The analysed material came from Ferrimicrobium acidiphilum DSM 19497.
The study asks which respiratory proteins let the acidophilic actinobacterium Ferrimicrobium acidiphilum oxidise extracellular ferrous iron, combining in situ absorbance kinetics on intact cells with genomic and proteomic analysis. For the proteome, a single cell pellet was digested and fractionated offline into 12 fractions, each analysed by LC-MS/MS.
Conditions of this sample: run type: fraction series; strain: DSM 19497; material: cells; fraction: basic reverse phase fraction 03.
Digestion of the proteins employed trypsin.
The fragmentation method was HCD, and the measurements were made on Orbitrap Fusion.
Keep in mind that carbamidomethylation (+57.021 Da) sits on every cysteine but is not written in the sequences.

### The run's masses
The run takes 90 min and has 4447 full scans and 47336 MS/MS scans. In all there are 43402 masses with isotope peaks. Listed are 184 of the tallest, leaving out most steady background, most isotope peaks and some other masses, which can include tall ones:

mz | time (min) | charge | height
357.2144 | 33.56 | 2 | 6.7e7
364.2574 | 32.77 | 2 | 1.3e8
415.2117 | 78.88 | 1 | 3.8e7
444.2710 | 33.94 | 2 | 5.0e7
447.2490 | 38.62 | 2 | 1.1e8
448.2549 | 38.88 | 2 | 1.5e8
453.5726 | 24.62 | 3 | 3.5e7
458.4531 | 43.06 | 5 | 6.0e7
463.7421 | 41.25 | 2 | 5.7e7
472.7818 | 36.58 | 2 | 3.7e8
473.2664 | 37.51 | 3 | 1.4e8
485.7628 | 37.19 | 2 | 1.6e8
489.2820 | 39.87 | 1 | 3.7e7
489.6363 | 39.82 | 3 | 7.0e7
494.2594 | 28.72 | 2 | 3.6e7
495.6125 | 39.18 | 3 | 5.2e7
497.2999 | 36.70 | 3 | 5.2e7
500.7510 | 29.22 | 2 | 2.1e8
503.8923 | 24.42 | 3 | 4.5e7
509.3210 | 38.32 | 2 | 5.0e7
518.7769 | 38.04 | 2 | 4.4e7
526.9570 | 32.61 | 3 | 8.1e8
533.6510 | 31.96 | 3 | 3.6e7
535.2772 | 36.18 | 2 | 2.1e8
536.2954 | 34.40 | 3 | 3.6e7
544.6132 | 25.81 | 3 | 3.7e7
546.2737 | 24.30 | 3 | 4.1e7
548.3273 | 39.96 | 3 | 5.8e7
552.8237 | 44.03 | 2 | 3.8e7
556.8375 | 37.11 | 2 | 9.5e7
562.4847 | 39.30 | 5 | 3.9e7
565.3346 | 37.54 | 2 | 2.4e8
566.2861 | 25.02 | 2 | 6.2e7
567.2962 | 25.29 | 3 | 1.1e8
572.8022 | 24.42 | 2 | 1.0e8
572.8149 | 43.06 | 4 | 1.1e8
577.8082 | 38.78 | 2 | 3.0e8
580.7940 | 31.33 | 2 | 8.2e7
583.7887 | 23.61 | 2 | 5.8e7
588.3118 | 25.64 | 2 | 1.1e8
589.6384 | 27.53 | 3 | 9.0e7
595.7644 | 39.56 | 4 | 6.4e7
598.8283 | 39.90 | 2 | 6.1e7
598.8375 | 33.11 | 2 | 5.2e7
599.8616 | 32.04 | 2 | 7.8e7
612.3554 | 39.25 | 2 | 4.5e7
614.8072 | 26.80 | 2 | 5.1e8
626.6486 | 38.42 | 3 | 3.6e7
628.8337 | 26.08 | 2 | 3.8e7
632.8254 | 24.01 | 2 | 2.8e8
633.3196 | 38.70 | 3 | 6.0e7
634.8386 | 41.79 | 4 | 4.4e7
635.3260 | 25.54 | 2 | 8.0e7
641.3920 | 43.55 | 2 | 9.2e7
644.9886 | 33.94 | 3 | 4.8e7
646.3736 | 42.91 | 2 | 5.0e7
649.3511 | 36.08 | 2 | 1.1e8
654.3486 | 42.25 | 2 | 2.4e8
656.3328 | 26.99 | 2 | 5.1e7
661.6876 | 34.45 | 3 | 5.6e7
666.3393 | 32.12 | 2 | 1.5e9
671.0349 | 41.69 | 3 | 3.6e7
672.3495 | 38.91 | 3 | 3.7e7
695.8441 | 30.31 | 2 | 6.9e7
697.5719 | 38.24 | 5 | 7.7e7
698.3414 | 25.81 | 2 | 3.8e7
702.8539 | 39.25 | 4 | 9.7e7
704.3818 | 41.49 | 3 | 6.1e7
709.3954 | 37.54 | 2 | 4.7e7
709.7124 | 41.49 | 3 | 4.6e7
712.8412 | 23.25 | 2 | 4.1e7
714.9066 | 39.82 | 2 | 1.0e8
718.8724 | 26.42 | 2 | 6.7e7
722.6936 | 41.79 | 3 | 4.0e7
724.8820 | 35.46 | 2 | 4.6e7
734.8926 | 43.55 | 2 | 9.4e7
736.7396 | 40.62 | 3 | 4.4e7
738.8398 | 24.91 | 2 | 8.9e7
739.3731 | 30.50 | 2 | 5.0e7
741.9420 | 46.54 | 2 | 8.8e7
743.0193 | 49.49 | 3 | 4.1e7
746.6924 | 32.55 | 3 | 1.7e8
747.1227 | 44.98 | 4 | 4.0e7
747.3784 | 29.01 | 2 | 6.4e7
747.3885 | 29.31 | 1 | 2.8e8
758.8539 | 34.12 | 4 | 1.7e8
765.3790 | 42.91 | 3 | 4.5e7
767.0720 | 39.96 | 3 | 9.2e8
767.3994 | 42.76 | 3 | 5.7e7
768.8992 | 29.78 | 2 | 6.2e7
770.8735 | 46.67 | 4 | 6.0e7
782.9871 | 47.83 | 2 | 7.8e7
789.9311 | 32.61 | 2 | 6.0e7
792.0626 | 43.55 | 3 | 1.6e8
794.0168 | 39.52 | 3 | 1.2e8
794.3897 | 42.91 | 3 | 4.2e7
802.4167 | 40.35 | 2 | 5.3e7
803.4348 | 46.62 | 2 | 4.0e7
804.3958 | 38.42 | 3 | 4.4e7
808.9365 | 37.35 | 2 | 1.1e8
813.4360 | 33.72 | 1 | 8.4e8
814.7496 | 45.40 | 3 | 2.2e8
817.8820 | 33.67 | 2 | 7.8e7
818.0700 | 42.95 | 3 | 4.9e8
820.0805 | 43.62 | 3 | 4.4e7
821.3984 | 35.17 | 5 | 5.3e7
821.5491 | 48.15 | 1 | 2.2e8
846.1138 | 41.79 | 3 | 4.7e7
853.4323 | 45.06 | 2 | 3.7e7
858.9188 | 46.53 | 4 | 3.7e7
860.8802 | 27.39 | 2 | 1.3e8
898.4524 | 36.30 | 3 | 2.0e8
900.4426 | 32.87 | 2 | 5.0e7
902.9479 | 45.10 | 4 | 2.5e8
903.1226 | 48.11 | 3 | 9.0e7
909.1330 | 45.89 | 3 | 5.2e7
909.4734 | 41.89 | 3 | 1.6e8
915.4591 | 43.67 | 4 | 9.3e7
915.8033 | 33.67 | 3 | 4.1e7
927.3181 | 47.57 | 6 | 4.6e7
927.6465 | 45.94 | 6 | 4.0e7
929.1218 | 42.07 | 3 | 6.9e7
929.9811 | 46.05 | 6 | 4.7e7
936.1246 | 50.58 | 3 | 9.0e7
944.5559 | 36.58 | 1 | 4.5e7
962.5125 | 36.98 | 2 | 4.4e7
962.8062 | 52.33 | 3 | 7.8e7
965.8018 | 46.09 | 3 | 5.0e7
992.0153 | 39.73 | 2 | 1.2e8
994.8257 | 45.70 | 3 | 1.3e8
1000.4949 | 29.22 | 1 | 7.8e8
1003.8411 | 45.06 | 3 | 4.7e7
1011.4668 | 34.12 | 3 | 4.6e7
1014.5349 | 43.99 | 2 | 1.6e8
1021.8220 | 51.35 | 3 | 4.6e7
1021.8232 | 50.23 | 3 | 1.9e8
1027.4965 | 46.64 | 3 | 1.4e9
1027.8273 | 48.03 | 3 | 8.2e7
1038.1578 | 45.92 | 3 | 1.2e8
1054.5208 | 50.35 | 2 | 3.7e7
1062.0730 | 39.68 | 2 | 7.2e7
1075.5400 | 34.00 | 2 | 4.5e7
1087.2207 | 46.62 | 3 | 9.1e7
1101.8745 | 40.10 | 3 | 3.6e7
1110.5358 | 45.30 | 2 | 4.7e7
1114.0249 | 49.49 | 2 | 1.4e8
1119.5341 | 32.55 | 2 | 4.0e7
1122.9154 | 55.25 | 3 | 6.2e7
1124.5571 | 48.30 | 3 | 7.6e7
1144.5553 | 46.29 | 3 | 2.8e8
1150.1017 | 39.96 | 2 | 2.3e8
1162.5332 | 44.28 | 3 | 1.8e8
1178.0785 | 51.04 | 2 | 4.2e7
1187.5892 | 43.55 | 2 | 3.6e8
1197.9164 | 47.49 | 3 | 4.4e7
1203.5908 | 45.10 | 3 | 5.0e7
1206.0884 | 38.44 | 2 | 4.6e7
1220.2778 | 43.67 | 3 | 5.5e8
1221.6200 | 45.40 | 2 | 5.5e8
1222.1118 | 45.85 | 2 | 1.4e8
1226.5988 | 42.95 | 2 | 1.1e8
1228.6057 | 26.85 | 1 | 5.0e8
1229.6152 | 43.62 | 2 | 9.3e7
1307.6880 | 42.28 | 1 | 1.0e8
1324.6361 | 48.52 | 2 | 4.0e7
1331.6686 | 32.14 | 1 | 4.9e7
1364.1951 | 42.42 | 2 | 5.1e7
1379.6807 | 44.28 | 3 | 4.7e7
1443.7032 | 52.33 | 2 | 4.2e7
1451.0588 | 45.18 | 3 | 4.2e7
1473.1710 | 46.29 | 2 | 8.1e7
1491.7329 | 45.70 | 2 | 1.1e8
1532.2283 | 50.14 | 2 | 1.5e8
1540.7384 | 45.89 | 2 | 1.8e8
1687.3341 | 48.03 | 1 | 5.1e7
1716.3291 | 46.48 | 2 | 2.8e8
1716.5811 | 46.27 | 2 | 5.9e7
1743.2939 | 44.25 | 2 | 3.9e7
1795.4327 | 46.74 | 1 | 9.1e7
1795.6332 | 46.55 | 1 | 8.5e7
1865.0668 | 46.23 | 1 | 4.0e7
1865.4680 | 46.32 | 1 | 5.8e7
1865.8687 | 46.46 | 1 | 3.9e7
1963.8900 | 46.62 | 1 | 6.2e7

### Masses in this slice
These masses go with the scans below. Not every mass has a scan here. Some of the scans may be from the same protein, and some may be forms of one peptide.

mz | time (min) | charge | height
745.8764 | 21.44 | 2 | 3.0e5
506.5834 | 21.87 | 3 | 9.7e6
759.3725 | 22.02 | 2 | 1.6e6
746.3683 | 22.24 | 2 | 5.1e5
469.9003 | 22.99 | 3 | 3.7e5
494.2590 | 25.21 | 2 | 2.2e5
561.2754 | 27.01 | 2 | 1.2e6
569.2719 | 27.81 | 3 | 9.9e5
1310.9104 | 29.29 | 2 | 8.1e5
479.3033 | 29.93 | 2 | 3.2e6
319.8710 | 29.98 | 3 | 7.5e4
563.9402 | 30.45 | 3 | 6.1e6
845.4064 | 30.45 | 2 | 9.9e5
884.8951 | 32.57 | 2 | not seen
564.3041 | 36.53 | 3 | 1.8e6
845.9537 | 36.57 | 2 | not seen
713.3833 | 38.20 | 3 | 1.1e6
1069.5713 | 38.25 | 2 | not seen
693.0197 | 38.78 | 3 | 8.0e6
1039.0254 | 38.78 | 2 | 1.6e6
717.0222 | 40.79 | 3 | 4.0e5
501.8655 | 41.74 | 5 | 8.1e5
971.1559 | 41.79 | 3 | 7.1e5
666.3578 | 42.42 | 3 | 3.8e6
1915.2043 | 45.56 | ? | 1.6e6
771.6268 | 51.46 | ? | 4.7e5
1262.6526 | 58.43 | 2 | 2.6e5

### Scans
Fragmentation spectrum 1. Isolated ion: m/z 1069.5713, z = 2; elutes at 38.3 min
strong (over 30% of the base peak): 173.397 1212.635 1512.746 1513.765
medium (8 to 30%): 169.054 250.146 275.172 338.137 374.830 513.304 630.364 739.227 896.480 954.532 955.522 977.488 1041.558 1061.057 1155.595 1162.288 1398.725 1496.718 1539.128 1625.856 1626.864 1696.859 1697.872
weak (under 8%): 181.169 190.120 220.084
Top hit: LASAVAINWGNSPNLNLQGAK (confidence 0.99)
Protein: Ycf48-like protein (hcf1364, A0A0D8FQT2)
Interpreted peaks: 275.172 = y3; 513.304 = b6; 630.364 = y6; 954.532 = y9; 1041.558 = y10; 1061.057 = p-NH3^2; 1155.595 = y11; 1212.635 = y12; 1398.725 = y13; 1512.746 = y14; 1625.856 = y15; 1626.864 = y15+i; 1696.859 = y16; 1697.872 = y16+i

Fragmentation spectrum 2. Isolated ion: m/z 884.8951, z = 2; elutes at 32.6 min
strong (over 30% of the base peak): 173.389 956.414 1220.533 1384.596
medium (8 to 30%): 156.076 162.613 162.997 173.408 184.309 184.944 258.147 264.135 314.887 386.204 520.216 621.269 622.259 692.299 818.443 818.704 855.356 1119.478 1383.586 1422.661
Top hit: not identified

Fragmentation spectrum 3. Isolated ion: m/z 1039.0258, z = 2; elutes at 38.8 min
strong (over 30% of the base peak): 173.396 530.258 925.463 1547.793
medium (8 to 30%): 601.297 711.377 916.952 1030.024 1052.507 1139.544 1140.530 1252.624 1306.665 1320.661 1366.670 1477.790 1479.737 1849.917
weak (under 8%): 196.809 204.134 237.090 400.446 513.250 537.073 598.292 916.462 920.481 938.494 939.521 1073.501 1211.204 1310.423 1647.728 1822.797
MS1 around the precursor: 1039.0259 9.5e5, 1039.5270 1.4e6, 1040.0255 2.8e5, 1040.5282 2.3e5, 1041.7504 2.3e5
Top hit: NLPSWLNISSGHGLAPGGN(deam)GK (confidence 0.90)
Protein: Ycf48-like protein (hcf1364, A0A0D8FQT2)
Interpreted peaks: 204.134 = y2; 530.258 = y6; 598.292 = b5; 601.297 = y7; 711.377 = b6; 916.462 = y19-H2O^2; 916.952 = y19-NH3^2; 925.463 = y19^2; 938.494 = b8; 1030.024 = p-H2O^2; 1052.507 = y12; 1139.544 = y13; 1252.624 = y14; 1306.665 = b12; 1366.670 = y15; 1479.737 = y16; 1547.793 = b15; 1849.917 = y19

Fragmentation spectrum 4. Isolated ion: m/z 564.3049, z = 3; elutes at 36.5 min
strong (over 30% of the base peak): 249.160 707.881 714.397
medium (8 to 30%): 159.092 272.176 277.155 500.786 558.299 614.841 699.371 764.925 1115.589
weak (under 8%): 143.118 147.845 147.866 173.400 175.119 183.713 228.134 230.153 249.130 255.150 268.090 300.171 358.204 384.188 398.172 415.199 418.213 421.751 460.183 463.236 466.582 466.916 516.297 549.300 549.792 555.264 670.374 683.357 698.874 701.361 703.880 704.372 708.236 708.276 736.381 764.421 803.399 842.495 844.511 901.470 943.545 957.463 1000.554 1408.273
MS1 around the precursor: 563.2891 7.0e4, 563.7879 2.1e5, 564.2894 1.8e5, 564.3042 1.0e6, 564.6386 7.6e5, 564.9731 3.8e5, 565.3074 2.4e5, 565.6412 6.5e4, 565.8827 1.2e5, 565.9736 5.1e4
Top hit: YIWIDGTKPTPLMR (confidence 0.99)
Protein: Glutamine synthetase (glnII, A0A0D8FUH5)
Interpreted peaks: 159.092 = Imm-W; 175.119 = y1; 249.160 = a2; 277.155 = b2; 300.171 = y5-H2O^2; 415.199 = int(WID); 421.751 = y7^2; 463.236 = b3; 500.786 = y9^2; 516.297 = y4; 558.299 = y10^2; 614.841 = y11^2; 698.874 = y12-H2O^2; 699.371 = y12-NH3^2; 707.881 = y12^2; 714.397 = y6; 764.421 = y13^2; 764.925 = y13^2+i; 842.495 = y7; 943.545 = y8; 1115.589 = y10

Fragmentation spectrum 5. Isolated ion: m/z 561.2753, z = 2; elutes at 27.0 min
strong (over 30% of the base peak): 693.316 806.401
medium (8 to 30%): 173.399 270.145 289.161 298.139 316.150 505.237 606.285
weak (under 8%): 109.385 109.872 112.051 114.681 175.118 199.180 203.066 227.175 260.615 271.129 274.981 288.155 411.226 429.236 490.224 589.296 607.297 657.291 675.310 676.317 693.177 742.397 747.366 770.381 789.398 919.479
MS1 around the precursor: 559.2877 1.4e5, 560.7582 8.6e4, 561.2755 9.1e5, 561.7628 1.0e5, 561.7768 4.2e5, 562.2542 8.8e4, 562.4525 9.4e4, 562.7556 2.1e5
Top hit: N(deam)SILSTTDGGR (confidence 0.98)
Protein: Ycf48-like protein (hcf1364, A0A0D8FQT2)
Interpreted peaks: 175.118 = y1; 199.180 = int(IL-CO); 203.066 = b2; 227.175 = int(IL); 288.155 = a3; 289.161 = y3; 298.139 = b3-H2O; 316.150 = b3; 411.226 = b4-H2O; 429.236 = b4; 505.237 = y5; 606.285 = y6; 675.310 = y7-H2O; 693.316 = y7; 806.401 = y8; 919.479 = y9

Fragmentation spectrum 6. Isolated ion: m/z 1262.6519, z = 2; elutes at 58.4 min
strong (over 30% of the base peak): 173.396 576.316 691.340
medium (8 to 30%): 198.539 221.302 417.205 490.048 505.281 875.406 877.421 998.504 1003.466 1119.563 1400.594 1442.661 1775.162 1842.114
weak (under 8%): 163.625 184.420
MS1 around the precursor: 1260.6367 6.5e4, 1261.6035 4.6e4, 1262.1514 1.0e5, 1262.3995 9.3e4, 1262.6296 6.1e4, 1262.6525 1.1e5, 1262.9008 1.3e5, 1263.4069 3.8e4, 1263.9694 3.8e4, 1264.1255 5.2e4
Top hit: no reliable match

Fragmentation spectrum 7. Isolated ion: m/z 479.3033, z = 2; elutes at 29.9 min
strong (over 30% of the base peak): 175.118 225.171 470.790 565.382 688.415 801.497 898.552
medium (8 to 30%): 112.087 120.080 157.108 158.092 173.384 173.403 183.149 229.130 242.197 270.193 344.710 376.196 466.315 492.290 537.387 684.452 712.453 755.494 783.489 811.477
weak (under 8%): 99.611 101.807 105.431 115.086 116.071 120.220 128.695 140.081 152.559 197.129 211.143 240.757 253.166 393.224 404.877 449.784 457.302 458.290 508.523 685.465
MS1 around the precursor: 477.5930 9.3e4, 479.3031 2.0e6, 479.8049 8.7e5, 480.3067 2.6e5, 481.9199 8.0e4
Top hit: RIPVVFAR (confidence 0.99)
Protein: Protein translocase subunit SecY (secY, A0A0D8FYR4)
Interpreted peaks: 112.087 = Imm-R-NH3; 120.080 = Imm-F; 157.108 = y1-H2O; 158.092 = y1-NH3; 175.118 = y1; 183.149 = int(IP-CO); 197.129 = int(PV); 211.143 = int(IP); 229.130 = y2-NH3; 242.197 = a2; 253.166 = b2-NH3; 270.193 = b2; 344.710 = y6^2; 376.196 = y3-NH3; 393.224 = y3; 466.315 = b4; 470.790 = p-NH3^2; 492.290 = y4; 537.387 = a5; 565.382 = b5; 684.452 = a6; 688.415 = y6; 712.453 = b6; 755.494 = a7; 783.489 = b7; 801.497 = y7

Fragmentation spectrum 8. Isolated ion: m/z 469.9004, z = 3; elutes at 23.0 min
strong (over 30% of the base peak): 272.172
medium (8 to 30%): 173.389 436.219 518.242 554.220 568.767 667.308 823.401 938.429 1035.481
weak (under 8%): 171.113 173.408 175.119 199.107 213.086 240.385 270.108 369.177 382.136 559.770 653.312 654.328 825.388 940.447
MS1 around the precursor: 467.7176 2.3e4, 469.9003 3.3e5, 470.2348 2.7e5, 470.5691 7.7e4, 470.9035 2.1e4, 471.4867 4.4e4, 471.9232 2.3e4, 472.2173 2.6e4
Top hit: TPDGVITAHEDPR (confidence 0.90)
Protein: Deoxyguanosinetriphosphate triphosphohydrolase (dgt, A0A0D8FSV6)
Interpreted peaks: 171.113 = a2; 175.119 = y1; 199.107 = b2; 213.086 = int(PD); 270.108 = int(PDG); 272.172 = y2; 369.177 = int(PDGV); 382.136 = int(HED); 436.219 = y12^3; 559.770 = b11-H2O^2; 568.767 = b11^2; 653.312 = y5; 825.388 = y7

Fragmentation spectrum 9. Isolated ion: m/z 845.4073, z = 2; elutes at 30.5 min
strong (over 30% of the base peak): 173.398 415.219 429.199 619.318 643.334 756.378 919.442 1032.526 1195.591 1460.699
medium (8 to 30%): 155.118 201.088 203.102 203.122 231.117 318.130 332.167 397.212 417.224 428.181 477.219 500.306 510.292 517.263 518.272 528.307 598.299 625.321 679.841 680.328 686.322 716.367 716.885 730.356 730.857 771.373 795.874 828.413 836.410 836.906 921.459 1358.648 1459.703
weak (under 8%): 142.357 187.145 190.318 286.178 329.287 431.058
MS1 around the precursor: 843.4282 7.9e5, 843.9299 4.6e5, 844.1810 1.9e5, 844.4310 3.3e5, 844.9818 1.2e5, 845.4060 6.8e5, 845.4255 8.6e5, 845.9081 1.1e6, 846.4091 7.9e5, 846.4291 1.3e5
Top hit: VMTYYLYHTTNAGR (confidence 0.99)
Protein: Ycf48-like protein (hcf1364, A0A0D8FQT2)
Interpreted peaks: 203.102 = int(TT); 203.122 = a2; 231.117 = b2; 332.167 = b3; 417.224 = y4; 428.181 = int(TYY); 477.219 = b4-H2O; 518.272 = y5; 598.299 = y10^2; 619.318 = y6; 730.356 = y12^2; 730.857 = y12^2+i; 756.378 = y7; 771.373 = b6; 795.874 = y13^2; 836.410 = p-H2O^2; 836.906 = p-H2O^2+i; 919.442 = y8; 1032.526 = y9; 1195.591 = y10; 1358.648 = y11; 1459.703 = y12; 1460.699 = y12+i

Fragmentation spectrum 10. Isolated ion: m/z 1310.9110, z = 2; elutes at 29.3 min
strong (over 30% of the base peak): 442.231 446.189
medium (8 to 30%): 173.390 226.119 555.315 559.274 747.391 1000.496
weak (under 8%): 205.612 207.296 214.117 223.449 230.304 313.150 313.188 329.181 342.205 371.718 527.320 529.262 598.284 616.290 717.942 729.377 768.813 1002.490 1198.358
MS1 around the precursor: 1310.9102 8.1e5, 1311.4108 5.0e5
Top hit: unknown

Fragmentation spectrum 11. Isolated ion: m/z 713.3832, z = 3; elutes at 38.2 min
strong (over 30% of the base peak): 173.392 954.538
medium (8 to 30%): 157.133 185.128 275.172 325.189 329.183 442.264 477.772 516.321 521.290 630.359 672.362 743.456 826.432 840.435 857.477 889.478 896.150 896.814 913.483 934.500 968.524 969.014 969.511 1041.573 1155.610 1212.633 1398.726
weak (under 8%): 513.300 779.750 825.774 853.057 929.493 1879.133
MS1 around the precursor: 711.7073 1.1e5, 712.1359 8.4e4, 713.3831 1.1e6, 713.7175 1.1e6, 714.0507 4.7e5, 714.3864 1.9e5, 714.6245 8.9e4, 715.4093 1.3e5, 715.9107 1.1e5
The same neutral mass as scan 1, in a different charge state and at about the same time. The peaks in common include scan 1's b6, y3, y6, y9, y10, y11, y12 and y13.
Top hit: LASAVAINWGNSPNLNLQGAK (confidence 0.99)
Protein: Ycf48-like protein (hcf1364, A0A0D8FQT2)
Interpreted peaks: 157.133 = a2; 185.128 = b2; 275.172 = y3; 325.189 = b4-H2O; 329.183 = int(ASAV); 442.264 = b5; 477.772 = y9^2; 513.300 = b6; 516.321 = y5; 521.290 = y10^2; 630.359 = y6; 840.435 = y16-NH3^2; 857.477 = y8; 889.478 = y17-H2O^2; 954.538 = y9; 968.524 = y19-H2O^2; 969.014 = y19-NH3^2; 969.511 = y19-NH3^2+i; 1041.573 = y10; 1155.610 = y11; 1212.633 = y12; 1398.726 = y13

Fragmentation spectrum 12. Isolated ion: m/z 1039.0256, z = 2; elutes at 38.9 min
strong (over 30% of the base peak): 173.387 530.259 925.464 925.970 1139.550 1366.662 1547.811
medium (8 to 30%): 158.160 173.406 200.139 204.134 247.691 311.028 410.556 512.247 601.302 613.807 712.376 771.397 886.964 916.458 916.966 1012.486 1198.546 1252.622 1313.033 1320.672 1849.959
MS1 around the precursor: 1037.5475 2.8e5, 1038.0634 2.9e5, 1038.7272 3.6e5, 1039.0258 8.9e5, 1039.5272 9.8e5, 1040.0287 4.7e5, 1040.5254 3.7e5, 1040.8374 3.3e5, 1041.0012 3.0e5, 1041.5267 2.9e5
The same precursor as scan 3 and at about the same time. Recurring here: scan 3's b15, y2, y6, y7, y13, y14, y15 and y19^2.
Top hit: NLPSWLNISSGHGLAPGGN(deam)GK (confidence 0.85)
Protein: Ycf48-like protein (hcf1364, A0A0D8FQT2)
Interpreted peaks: 200.139 = a2; 204.134 = y2; 530.259 = y6; 601.302 = y7; 771.397 = y9; 916.458 = y19-H2O^2; 916.966 = y19-NH3^2; 925.464 = y19^2; 925.970 = y19^2+i; 1139.550 = y13; 1252.622 = y14; 1366.662 = y15; 1547.811 = b15

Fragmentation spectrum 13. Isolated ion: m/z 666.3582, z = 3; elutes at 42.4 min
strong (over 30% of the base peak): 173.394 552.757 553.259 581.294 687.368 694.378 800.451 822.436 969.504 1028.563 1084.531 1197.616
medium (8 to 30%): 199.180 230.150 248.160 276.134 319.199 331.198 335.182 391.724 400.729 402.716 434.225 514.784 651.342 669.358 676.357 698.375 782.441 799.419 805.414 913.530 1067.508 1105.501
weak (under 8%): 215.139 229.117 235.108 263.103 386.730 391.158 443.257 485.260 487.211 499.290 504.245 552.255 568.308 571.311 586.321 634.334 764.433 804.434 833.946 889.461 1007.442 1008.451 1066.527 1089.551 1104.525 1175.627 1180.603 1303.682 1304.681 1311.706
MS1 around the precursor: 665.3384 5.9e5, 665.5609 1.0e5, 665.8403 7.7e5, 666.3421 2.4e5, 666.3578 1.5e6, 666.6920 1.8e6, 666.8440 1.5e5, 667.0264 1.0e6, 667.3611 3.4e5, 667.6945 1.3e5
Top hit: TKTPASTLLDFQLFDATK (confidence 0.99)
Protein: Ycf48-like protein (hcf1364, A0A0D8FQT2)
Interpreted peaks: 215.139 = int(TL); 229.117 = int(LD); 230.150 = b2; 235.108 = int(DF-CO); 248.160 = y2; 263.103 = int(DF); 276.134 = int(FQ); 319.199 = y3; 331.198 = b3; 335.182 = b7-H2O^2; 391.158 = int(DFQ); 391.724 = b8-H2O^2; 400.729 = b8^2; 402.716 = y7-H2O^2; 434.225 = y4; 485.260 = y8^2; 499.290 = b5; 504.245 = int(LDFQ); 514.784 = b10^2; 568.308 = b6-H2O; 581.294 = y5; 586.321 = b6; 669.358 = b7-H2O; 687.368 = b7; 694.378 = y6; 782.441 = b8-H2O; 800.451 = b8; 805.414 = y7-NH3; 822.436 = y7; 833.946 = y15^2; 913.530 = b9; 969.504 = y8; 1028.563 = b10; 1066.527 = y9-H2O; 1067.508 = y9-NH3; 1084.531 = y9; 1175.627 = b11; 1197.616 = y10; 1303.682 = b12; 1304.681 = b12+i

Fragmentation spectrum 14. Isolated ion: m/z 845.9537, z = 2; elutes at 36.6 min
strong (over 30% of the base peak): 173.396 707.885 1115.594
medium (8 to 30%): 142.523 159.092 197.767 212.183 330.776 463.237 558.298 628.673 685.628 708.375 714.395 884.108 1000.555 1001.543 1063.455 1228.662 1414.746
The same neutral mass as scan 4, in a different charge state and at about the same time. Recurring here: that scan's b3, y6, y10, y10^2 and y12^2.
Top hit: YIWIDGTKPTPLMR (confidence 0.90)
Protein: Glutamine synthetase (glnII, A0A0D8FUH5)
Interpreted peaks: 159.092 = Imm-W; 463.237 = b3; 558.298 = y10^2; 707.885 = y12^2; 714.395 = y6; 1000.555 = y9; 1115.594 = y10; 1228.662 = y11; 1414.746 = y12

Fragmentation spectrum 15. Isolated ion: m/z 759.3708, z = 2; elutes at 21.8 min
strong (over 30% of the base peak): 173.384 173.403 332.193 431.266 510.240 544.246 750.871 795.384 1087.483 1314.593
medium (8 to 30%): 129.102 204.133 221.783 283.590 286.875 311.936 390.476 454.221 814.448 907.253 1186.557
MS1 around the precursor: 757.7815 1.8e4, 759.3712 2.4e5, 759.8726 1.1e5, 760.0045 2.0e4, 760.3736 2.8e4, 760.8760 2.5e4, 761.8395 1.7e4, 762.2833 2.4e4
Top hit: HRTDVADYEVGAGK (confidence 0.90)
Protein: FtsX-like permease family protein (FEAC_14960, A0A0D8FUV1)
Interpreted peaks: 129.102 = y1-H2O; 204.133 = y2; 332.193 = y4; 431.266 = y5; 510.240 = b4; 544.246 = b9^2; 750.871 = p-NH3^2; 795.384 = b7; 1087.483 = b9; 1186.557 = b10; 1314.593 = b12

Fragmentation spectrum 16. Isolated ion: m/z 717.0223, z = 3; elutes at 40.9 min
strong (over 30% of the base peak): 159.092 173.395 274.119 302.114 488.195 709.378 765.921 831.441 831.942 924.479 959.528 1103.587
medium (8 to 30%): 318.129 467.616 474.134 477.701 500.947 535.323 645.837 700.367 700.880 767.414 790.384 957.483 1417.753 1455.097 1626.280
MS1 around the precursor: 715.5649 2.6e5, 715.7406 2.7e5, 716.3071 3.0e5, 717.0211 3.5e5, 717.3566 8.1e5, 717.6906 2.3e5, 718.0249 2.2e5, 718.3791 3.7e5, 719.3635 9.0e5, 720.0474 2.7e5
Top hit: DWWMIGGTVGSPVNNPYKK (confidence 0.90)
Protein: Ycf48-like protein (hcf1364, A0A0D8FQT2)
Interpreted peaks: 159.092 = Imm-W; 274.119 = a2; 302.114 = b2; 318.129 = int(WM); 488.195 = b3; 535.323 = y4; 700.367 = y14-H2O^2; 709.378 = y14^2; 765.921 = y15^2; 831.441 = y16^2; 831.942 = y16^2+i; 924.479 = y17^2; 959.528 = y8; 1103.587 = y10; 1417.753 = y14

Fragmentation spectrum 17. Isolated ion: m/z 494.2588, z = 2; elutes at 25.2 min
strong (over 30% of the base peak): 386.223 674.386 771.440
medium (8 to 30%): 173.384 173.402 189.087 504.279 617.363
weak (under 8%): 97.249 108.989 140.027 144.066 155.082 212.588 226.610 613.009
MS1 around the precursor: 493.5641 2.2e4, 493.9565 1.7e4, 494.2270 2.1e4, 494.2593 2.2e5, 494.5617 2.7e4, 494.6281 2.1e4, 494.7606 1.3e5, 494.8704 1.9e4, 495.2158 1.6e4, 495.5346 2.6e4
Top hit: DTPGLEVTR (confidence 0.99)
Protein: Acyl-CoA dehydrogenase (mmgC5, A0A0D8FRJ7)
Interpreted peaks: 155.082 = int(PG); 189.087 = a2; 386.223 = y7^2; 504.279 = y4; 617.363 = y5; 674.386 = y6; 771.440 = y7

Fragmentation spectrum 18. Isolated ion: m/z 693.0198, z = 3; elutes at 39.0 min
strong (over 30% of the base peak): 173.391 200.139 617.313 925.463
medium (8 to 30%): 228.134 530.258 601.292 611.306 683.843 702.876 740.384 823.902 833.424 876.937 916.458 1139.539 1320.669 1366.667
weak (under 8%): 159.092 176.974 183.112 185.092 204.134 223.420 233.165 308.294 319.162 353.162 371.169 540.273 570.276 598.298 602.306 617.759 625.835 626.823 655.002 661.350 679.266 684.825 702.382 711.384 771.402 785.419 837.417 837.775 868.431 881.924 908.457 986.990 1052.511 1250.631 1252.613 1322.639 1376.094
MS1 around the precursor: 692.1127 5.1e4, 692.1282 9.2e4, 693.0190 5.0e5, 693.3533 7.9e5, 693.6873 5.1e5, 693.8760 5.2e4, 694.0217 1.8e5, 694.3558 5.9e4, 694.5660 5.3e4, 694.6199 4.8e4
The same neutral mass as scan 3, in a different charge state and at about the same time. Shared peaks include that scan's y2, y6, y7, y12, y13, y14, y15 and y19^2.
Top hit: NLPSWLNISSGHGLAPGGN(deam)GK (confidence 0.98)
Protein: Ycf48-like protein (hcf1364, A0A0D8FQT2)
Interpreted peaks: 159.092 = Imm-W; 185.092 = int(PS); 200.139 = a2; 204.134 = y2; 228.134 = b2; 319.162 = y3; 353.162 = int(PSW-H2O); 371.169 = int(PSW); 530.258 = y6; 570.276 = y13^2; 598.298 = b5; 601.292 = y7; 617.313 = y19^3; 626.823 = y14^2; 655.002 = y20^3; 683.843 = y15^2; 711.384 = b6; 740.384 = y16^2; 771.402 = y9; 833.424 = y17^2; 868.431 = y18-NH3^2; 876.937 = y18^2; 908.457 = y10; 916.458 = y19-H2O^2; 925.463 = y19^2; 1052.511 = y12; 1139.539 = y13; 1252.613 = y14; 1366.667 = y15

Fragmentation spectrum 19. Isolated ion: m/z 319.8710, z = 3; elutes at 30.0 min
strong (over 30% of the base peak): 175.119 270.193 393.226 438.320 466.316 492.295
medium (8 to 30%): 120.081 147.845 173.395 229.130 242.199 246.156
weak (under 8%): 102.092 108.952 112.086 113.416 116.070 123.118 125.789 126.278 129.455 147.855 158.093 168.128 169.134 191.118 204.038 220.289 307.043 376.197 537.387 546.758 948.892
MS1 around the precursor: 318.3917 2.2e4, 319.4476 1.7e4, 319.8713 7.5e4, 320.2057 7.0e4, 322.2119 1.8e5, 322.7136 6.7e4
The same neutral mass as scan 7, at another charge and at about the same time. Shared peaks include scan 7's b2, b4, y1, y3 and y4.
Top hit: RIPVVFAR (confidence 0.99)
Protein: Protein translocase subunit SecY (secY, A0A0D8FYR4)
Interpreted peaks: 112.086 = Imm-R-NH3; 120.081 = Imm-F; 158.093 = y1-NH3; 175.119 = y1; 229.130 = y2-NH3; 242.199 = a2; 246.156 = y2; 270.193 = b2; 376.197 = y3-NH3; 393.226 = y3; 438.320 = a4; 466.316 = b4; 492.295 = y4

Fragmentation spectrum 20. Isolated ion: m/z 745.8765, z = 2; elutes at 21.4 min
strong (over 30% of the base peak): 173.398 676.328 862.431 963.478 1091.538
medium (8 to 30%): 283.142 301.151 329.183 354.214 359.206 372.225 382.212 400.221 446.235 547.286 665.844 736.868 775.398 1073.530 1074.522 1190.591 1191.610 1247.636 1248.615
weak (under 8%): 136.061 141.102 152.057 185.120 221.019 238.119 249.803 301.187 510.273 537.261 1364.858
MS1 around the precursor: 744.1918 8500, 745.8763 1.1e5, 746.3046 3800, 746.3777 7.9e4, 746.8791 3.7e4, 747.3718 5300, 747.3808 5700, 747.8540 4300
Top hit: AATGVQTSVETSPSR (confidence 0.99)
Protein: FtsX-like permease family protein (FEAC_14960, A0A0D8FUV1)
Interpreted peaks: 283.142 = b4-H2O; 301.151 = b4; 329.183 = int(VQT); 359.206 = y3; 372.225 = a5; 382.212 = b5-H2O; 400.221 = b5; 446.235 = y4; 510.273 = b6-H2O; 547.286 = y5; 676.328 = y6; 736.868 = p-H2O^2; 775.398 = y7; 862.431 = y8; 963.478 = y9; 1073.530 = y10-H2O; 1091.538 = y10; 1247.636 = y12

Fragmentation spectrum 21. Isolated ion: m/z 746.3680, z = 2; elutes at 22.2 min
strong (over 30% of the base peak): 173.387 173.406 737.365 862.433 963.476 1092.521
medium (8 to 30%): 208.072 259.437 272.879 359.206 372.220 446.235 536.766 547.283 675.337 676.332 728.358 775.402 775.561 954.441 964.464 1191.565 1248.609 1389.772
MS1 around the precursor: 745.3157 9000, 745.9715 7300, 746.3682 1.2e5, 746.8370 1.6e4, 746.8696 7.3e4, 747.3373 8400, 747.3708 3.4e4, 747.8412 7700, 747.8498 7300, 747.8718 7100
Compared with scan 20, this peptide measures about 0.98 Da heavier. Recurring here: that scan's y3, y4, y5, y6, y7, y8 and y9. Shifted by that mass: scan 20's y10 to 1092.521, y12 to 1248.609.
Top hit: AATGVQ(deam)TSVETSPSR (confidence 0.98)
Protein: FtsX-like permease family protein (FEAC_14960, A0A0D8FUV1)
Interpreted peaks: 359.206 = y3; 446.235 = y4; 547.283 = y5; 675.337 = y13^2; 676.332 = y6; 737.365 = p-H2O^2; 775.402 = y7; 862.433 = y8; 963.476 = y9; 1092.521 = y10; 1191.565 = y11; 1248.609 = y12

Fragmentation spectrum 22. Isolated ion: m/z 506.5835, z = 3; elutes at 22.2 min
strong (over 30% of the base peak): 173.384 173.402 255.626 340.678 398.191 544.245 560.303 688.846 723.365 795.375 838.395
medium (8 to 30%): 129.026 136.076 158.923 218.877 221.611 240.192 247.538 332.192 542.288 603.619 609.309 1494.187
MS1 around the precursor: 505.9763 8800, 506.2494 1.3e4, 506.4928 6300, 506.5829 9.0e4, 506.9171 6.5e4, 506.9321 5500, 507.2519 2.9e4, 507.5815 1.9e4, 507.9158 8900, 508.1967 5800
The same neutral mass as scan 15, at another charge and at about the same time. The peaks in common include that scan's b7, b9^2 and y4.
Top hit: HRTDVADYEVGAGK (confidence 0.99)
Protein: FtsX-like permease family protein (FEAC_14960, A0A0D8FUV1)
Interpreted peaks: 136.076 = Imm-Y; 255.626 = b4^2; 332.192 = y4; 340.678 = b6^2; 398.191 = b7^2; 542.288 = y6-H2O; 544.245 = b9^2; 560.303 = y6; 609.309 = b5; 723.365 = y7; 795.375 = b7; 838.395 = y8

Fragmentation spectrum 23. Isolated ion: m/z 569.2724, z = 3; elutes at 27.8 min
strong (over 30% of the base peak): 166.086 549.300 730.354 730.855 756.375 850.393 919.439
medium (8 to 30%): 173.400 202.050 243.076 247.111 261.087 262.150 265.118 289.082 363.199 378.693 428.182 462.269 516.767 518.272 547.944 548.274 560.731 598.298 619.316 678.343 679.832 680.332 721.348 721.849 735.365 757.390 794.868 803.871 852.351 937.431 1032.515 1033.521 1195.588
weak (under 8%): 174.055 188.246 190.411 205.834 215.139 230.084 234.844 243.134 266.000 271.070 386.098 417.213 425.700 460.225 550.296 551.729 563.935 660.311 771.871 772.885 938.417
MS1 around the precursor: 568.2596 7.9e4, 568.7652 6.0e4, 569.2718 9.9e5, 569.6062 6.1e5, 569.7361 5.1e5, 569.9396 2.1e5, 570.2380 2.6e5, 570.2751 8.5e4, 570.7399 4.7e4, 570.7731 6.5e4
Relative to scan 9, the neutral mass is about 16.00 Da heavier. Recurring here: scan 9's y5, y6, y7, y8, y9, y10, y10^2 and y12^2. Shifted by that mass, divided by the ion's charge: scan 9's b2 to 247.111, y13^2 to 803.871.
Top hit: VM(ox)TYYLYHTTNAGR (confidence 0.99)
Protein: Ycf48-like protein (hcf1364, A0A0D8FQT2)
Interpreted peaks: 247.111 = b2; 378.693 = y7^2; 428.182 = int(TYY); 460.225 = y8^2; 516.767 = y9^2; 518.272 = y5; 547.944 = p-CH4SO^3; 548.274 = p-CH4SO^3+i; 598.298 = y10^2; 619.316 = y6; 679.832 = y11^2; 680.332 = y11^2+i; 721.348 = y12-H2O^2; 721.849 = y12-NH3^2; 730.354 = y12^2; 730.855 = y12^2+i; 756.375 = y7; 771.871 = y13-CH4SO^2; 794.868 = y13-H2O^2; 803.871 = y13^2; 919.439 = y8; 1032.515 = y9; 1033.521 = y9+i; 1195.588 = y10

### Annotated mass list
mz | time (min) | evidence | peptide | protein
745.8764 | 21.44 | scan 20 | AATGVQTSVETSPSR | FtsX-like permease family protein (A0A0D8FUV1)
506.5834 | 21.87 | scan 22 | HRTDVADYEVGAGK | FtsX-like permease family protein (A0A0D8FUV1)
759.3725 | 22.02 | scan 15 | HRTDVADYEVGAGK | FtsX-like permease family protein (A0A0D8FUV1)
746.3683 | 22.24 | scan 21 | AATGVQ(deam)TSVETSPSR | FtsX-like permease family protein (A0A0D8FUV1)
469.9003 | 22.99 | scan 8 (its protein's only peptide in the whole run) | TPDGVITAHEDPR | dgt (rests on one peptide)
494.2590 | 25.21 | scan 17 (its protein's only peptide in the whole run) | DTPGLEVTR | mmgC5 (rests on one peptide)
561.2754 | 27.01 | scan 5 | N(deam)SILSTTDGGR | Ycf48-like protein (A0A0D8FQT2)
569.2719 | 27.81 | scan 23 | VM(ox)TYYLYHTTNAGR | Ycf48-like protein (A0A0D8FQT2)
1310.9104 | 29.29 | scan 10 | unknown | -
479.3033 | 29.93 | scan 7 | RIPVVFAR | secY
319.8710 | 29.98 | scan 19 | RIPVVFAR | secY
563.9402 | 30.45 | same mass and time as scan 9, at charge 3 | VMTYYLYHTTNAGR | Ycf48-like protein (A0A0D8FQT2)
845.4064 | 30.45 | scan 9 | VMTYYLYHTTNAGR | Ycf48-like protein (A0A0D8FQT2)
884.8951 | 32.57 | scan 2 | unknown | -
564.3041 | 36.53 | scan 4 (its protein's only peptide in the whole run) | YIWIDGTKPTPLMR | glnII (rests on one peptide)
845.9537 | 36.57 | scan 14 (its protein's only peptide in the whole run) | YIWIDGTKPTPLMR | glnII (rests on one peptide)
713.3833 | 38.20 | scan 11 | LASAVAINWGNSPNLNLQGAK | Ycf48-like protein (A0A0D8FQT2)
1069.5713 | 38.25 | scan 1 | LASAVAINWGNSPNLNLQGAK | Ycf48-like protein (A0A0D8FQT2)
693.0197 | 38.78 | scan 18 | NLPSWLNISSGHGLAPGGN(deam)GK | Ycf48-like protein (A0A0D8FQT2)
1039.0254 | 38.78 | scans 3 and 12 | NLPSWLNISSGHGLAPGGN(deam)GK | Ycf48-like protein (A0A0D8FQT2)
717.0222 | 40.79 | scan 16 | DWWMIGGTVGSPVNNPYKK | Ycf48-like protein (A0A0D8FQT2)
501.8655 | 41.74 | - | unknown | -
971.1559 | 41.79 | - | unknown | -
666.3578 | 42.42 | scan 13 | TKTPASTLLDFQLFDATK | Ycf48-like protein (A0A0D8FQT2)
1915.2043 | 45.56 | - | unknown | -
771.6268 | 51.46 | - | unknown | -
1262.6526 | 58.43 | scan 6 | unknown | -

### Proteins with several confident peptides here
- Scans 1, 3, 5, 9, 11, 12, 13, 16, 18 and 23: 6 peptides of Ycf48-like protein (hcf1364, A0A0D8FQT2). These scans cover residues 58-78, 399-416, 464-474, 495-513, 517-530 and 578-598 of its 625 residues.
- Scans 15, 20, 21 and 22: 2 peptides of FtsX-like permease family protein (FEAC_14960, A0A0D8FUV1). These scans cover residues 550-563 and 751-765 of its 1043 residues.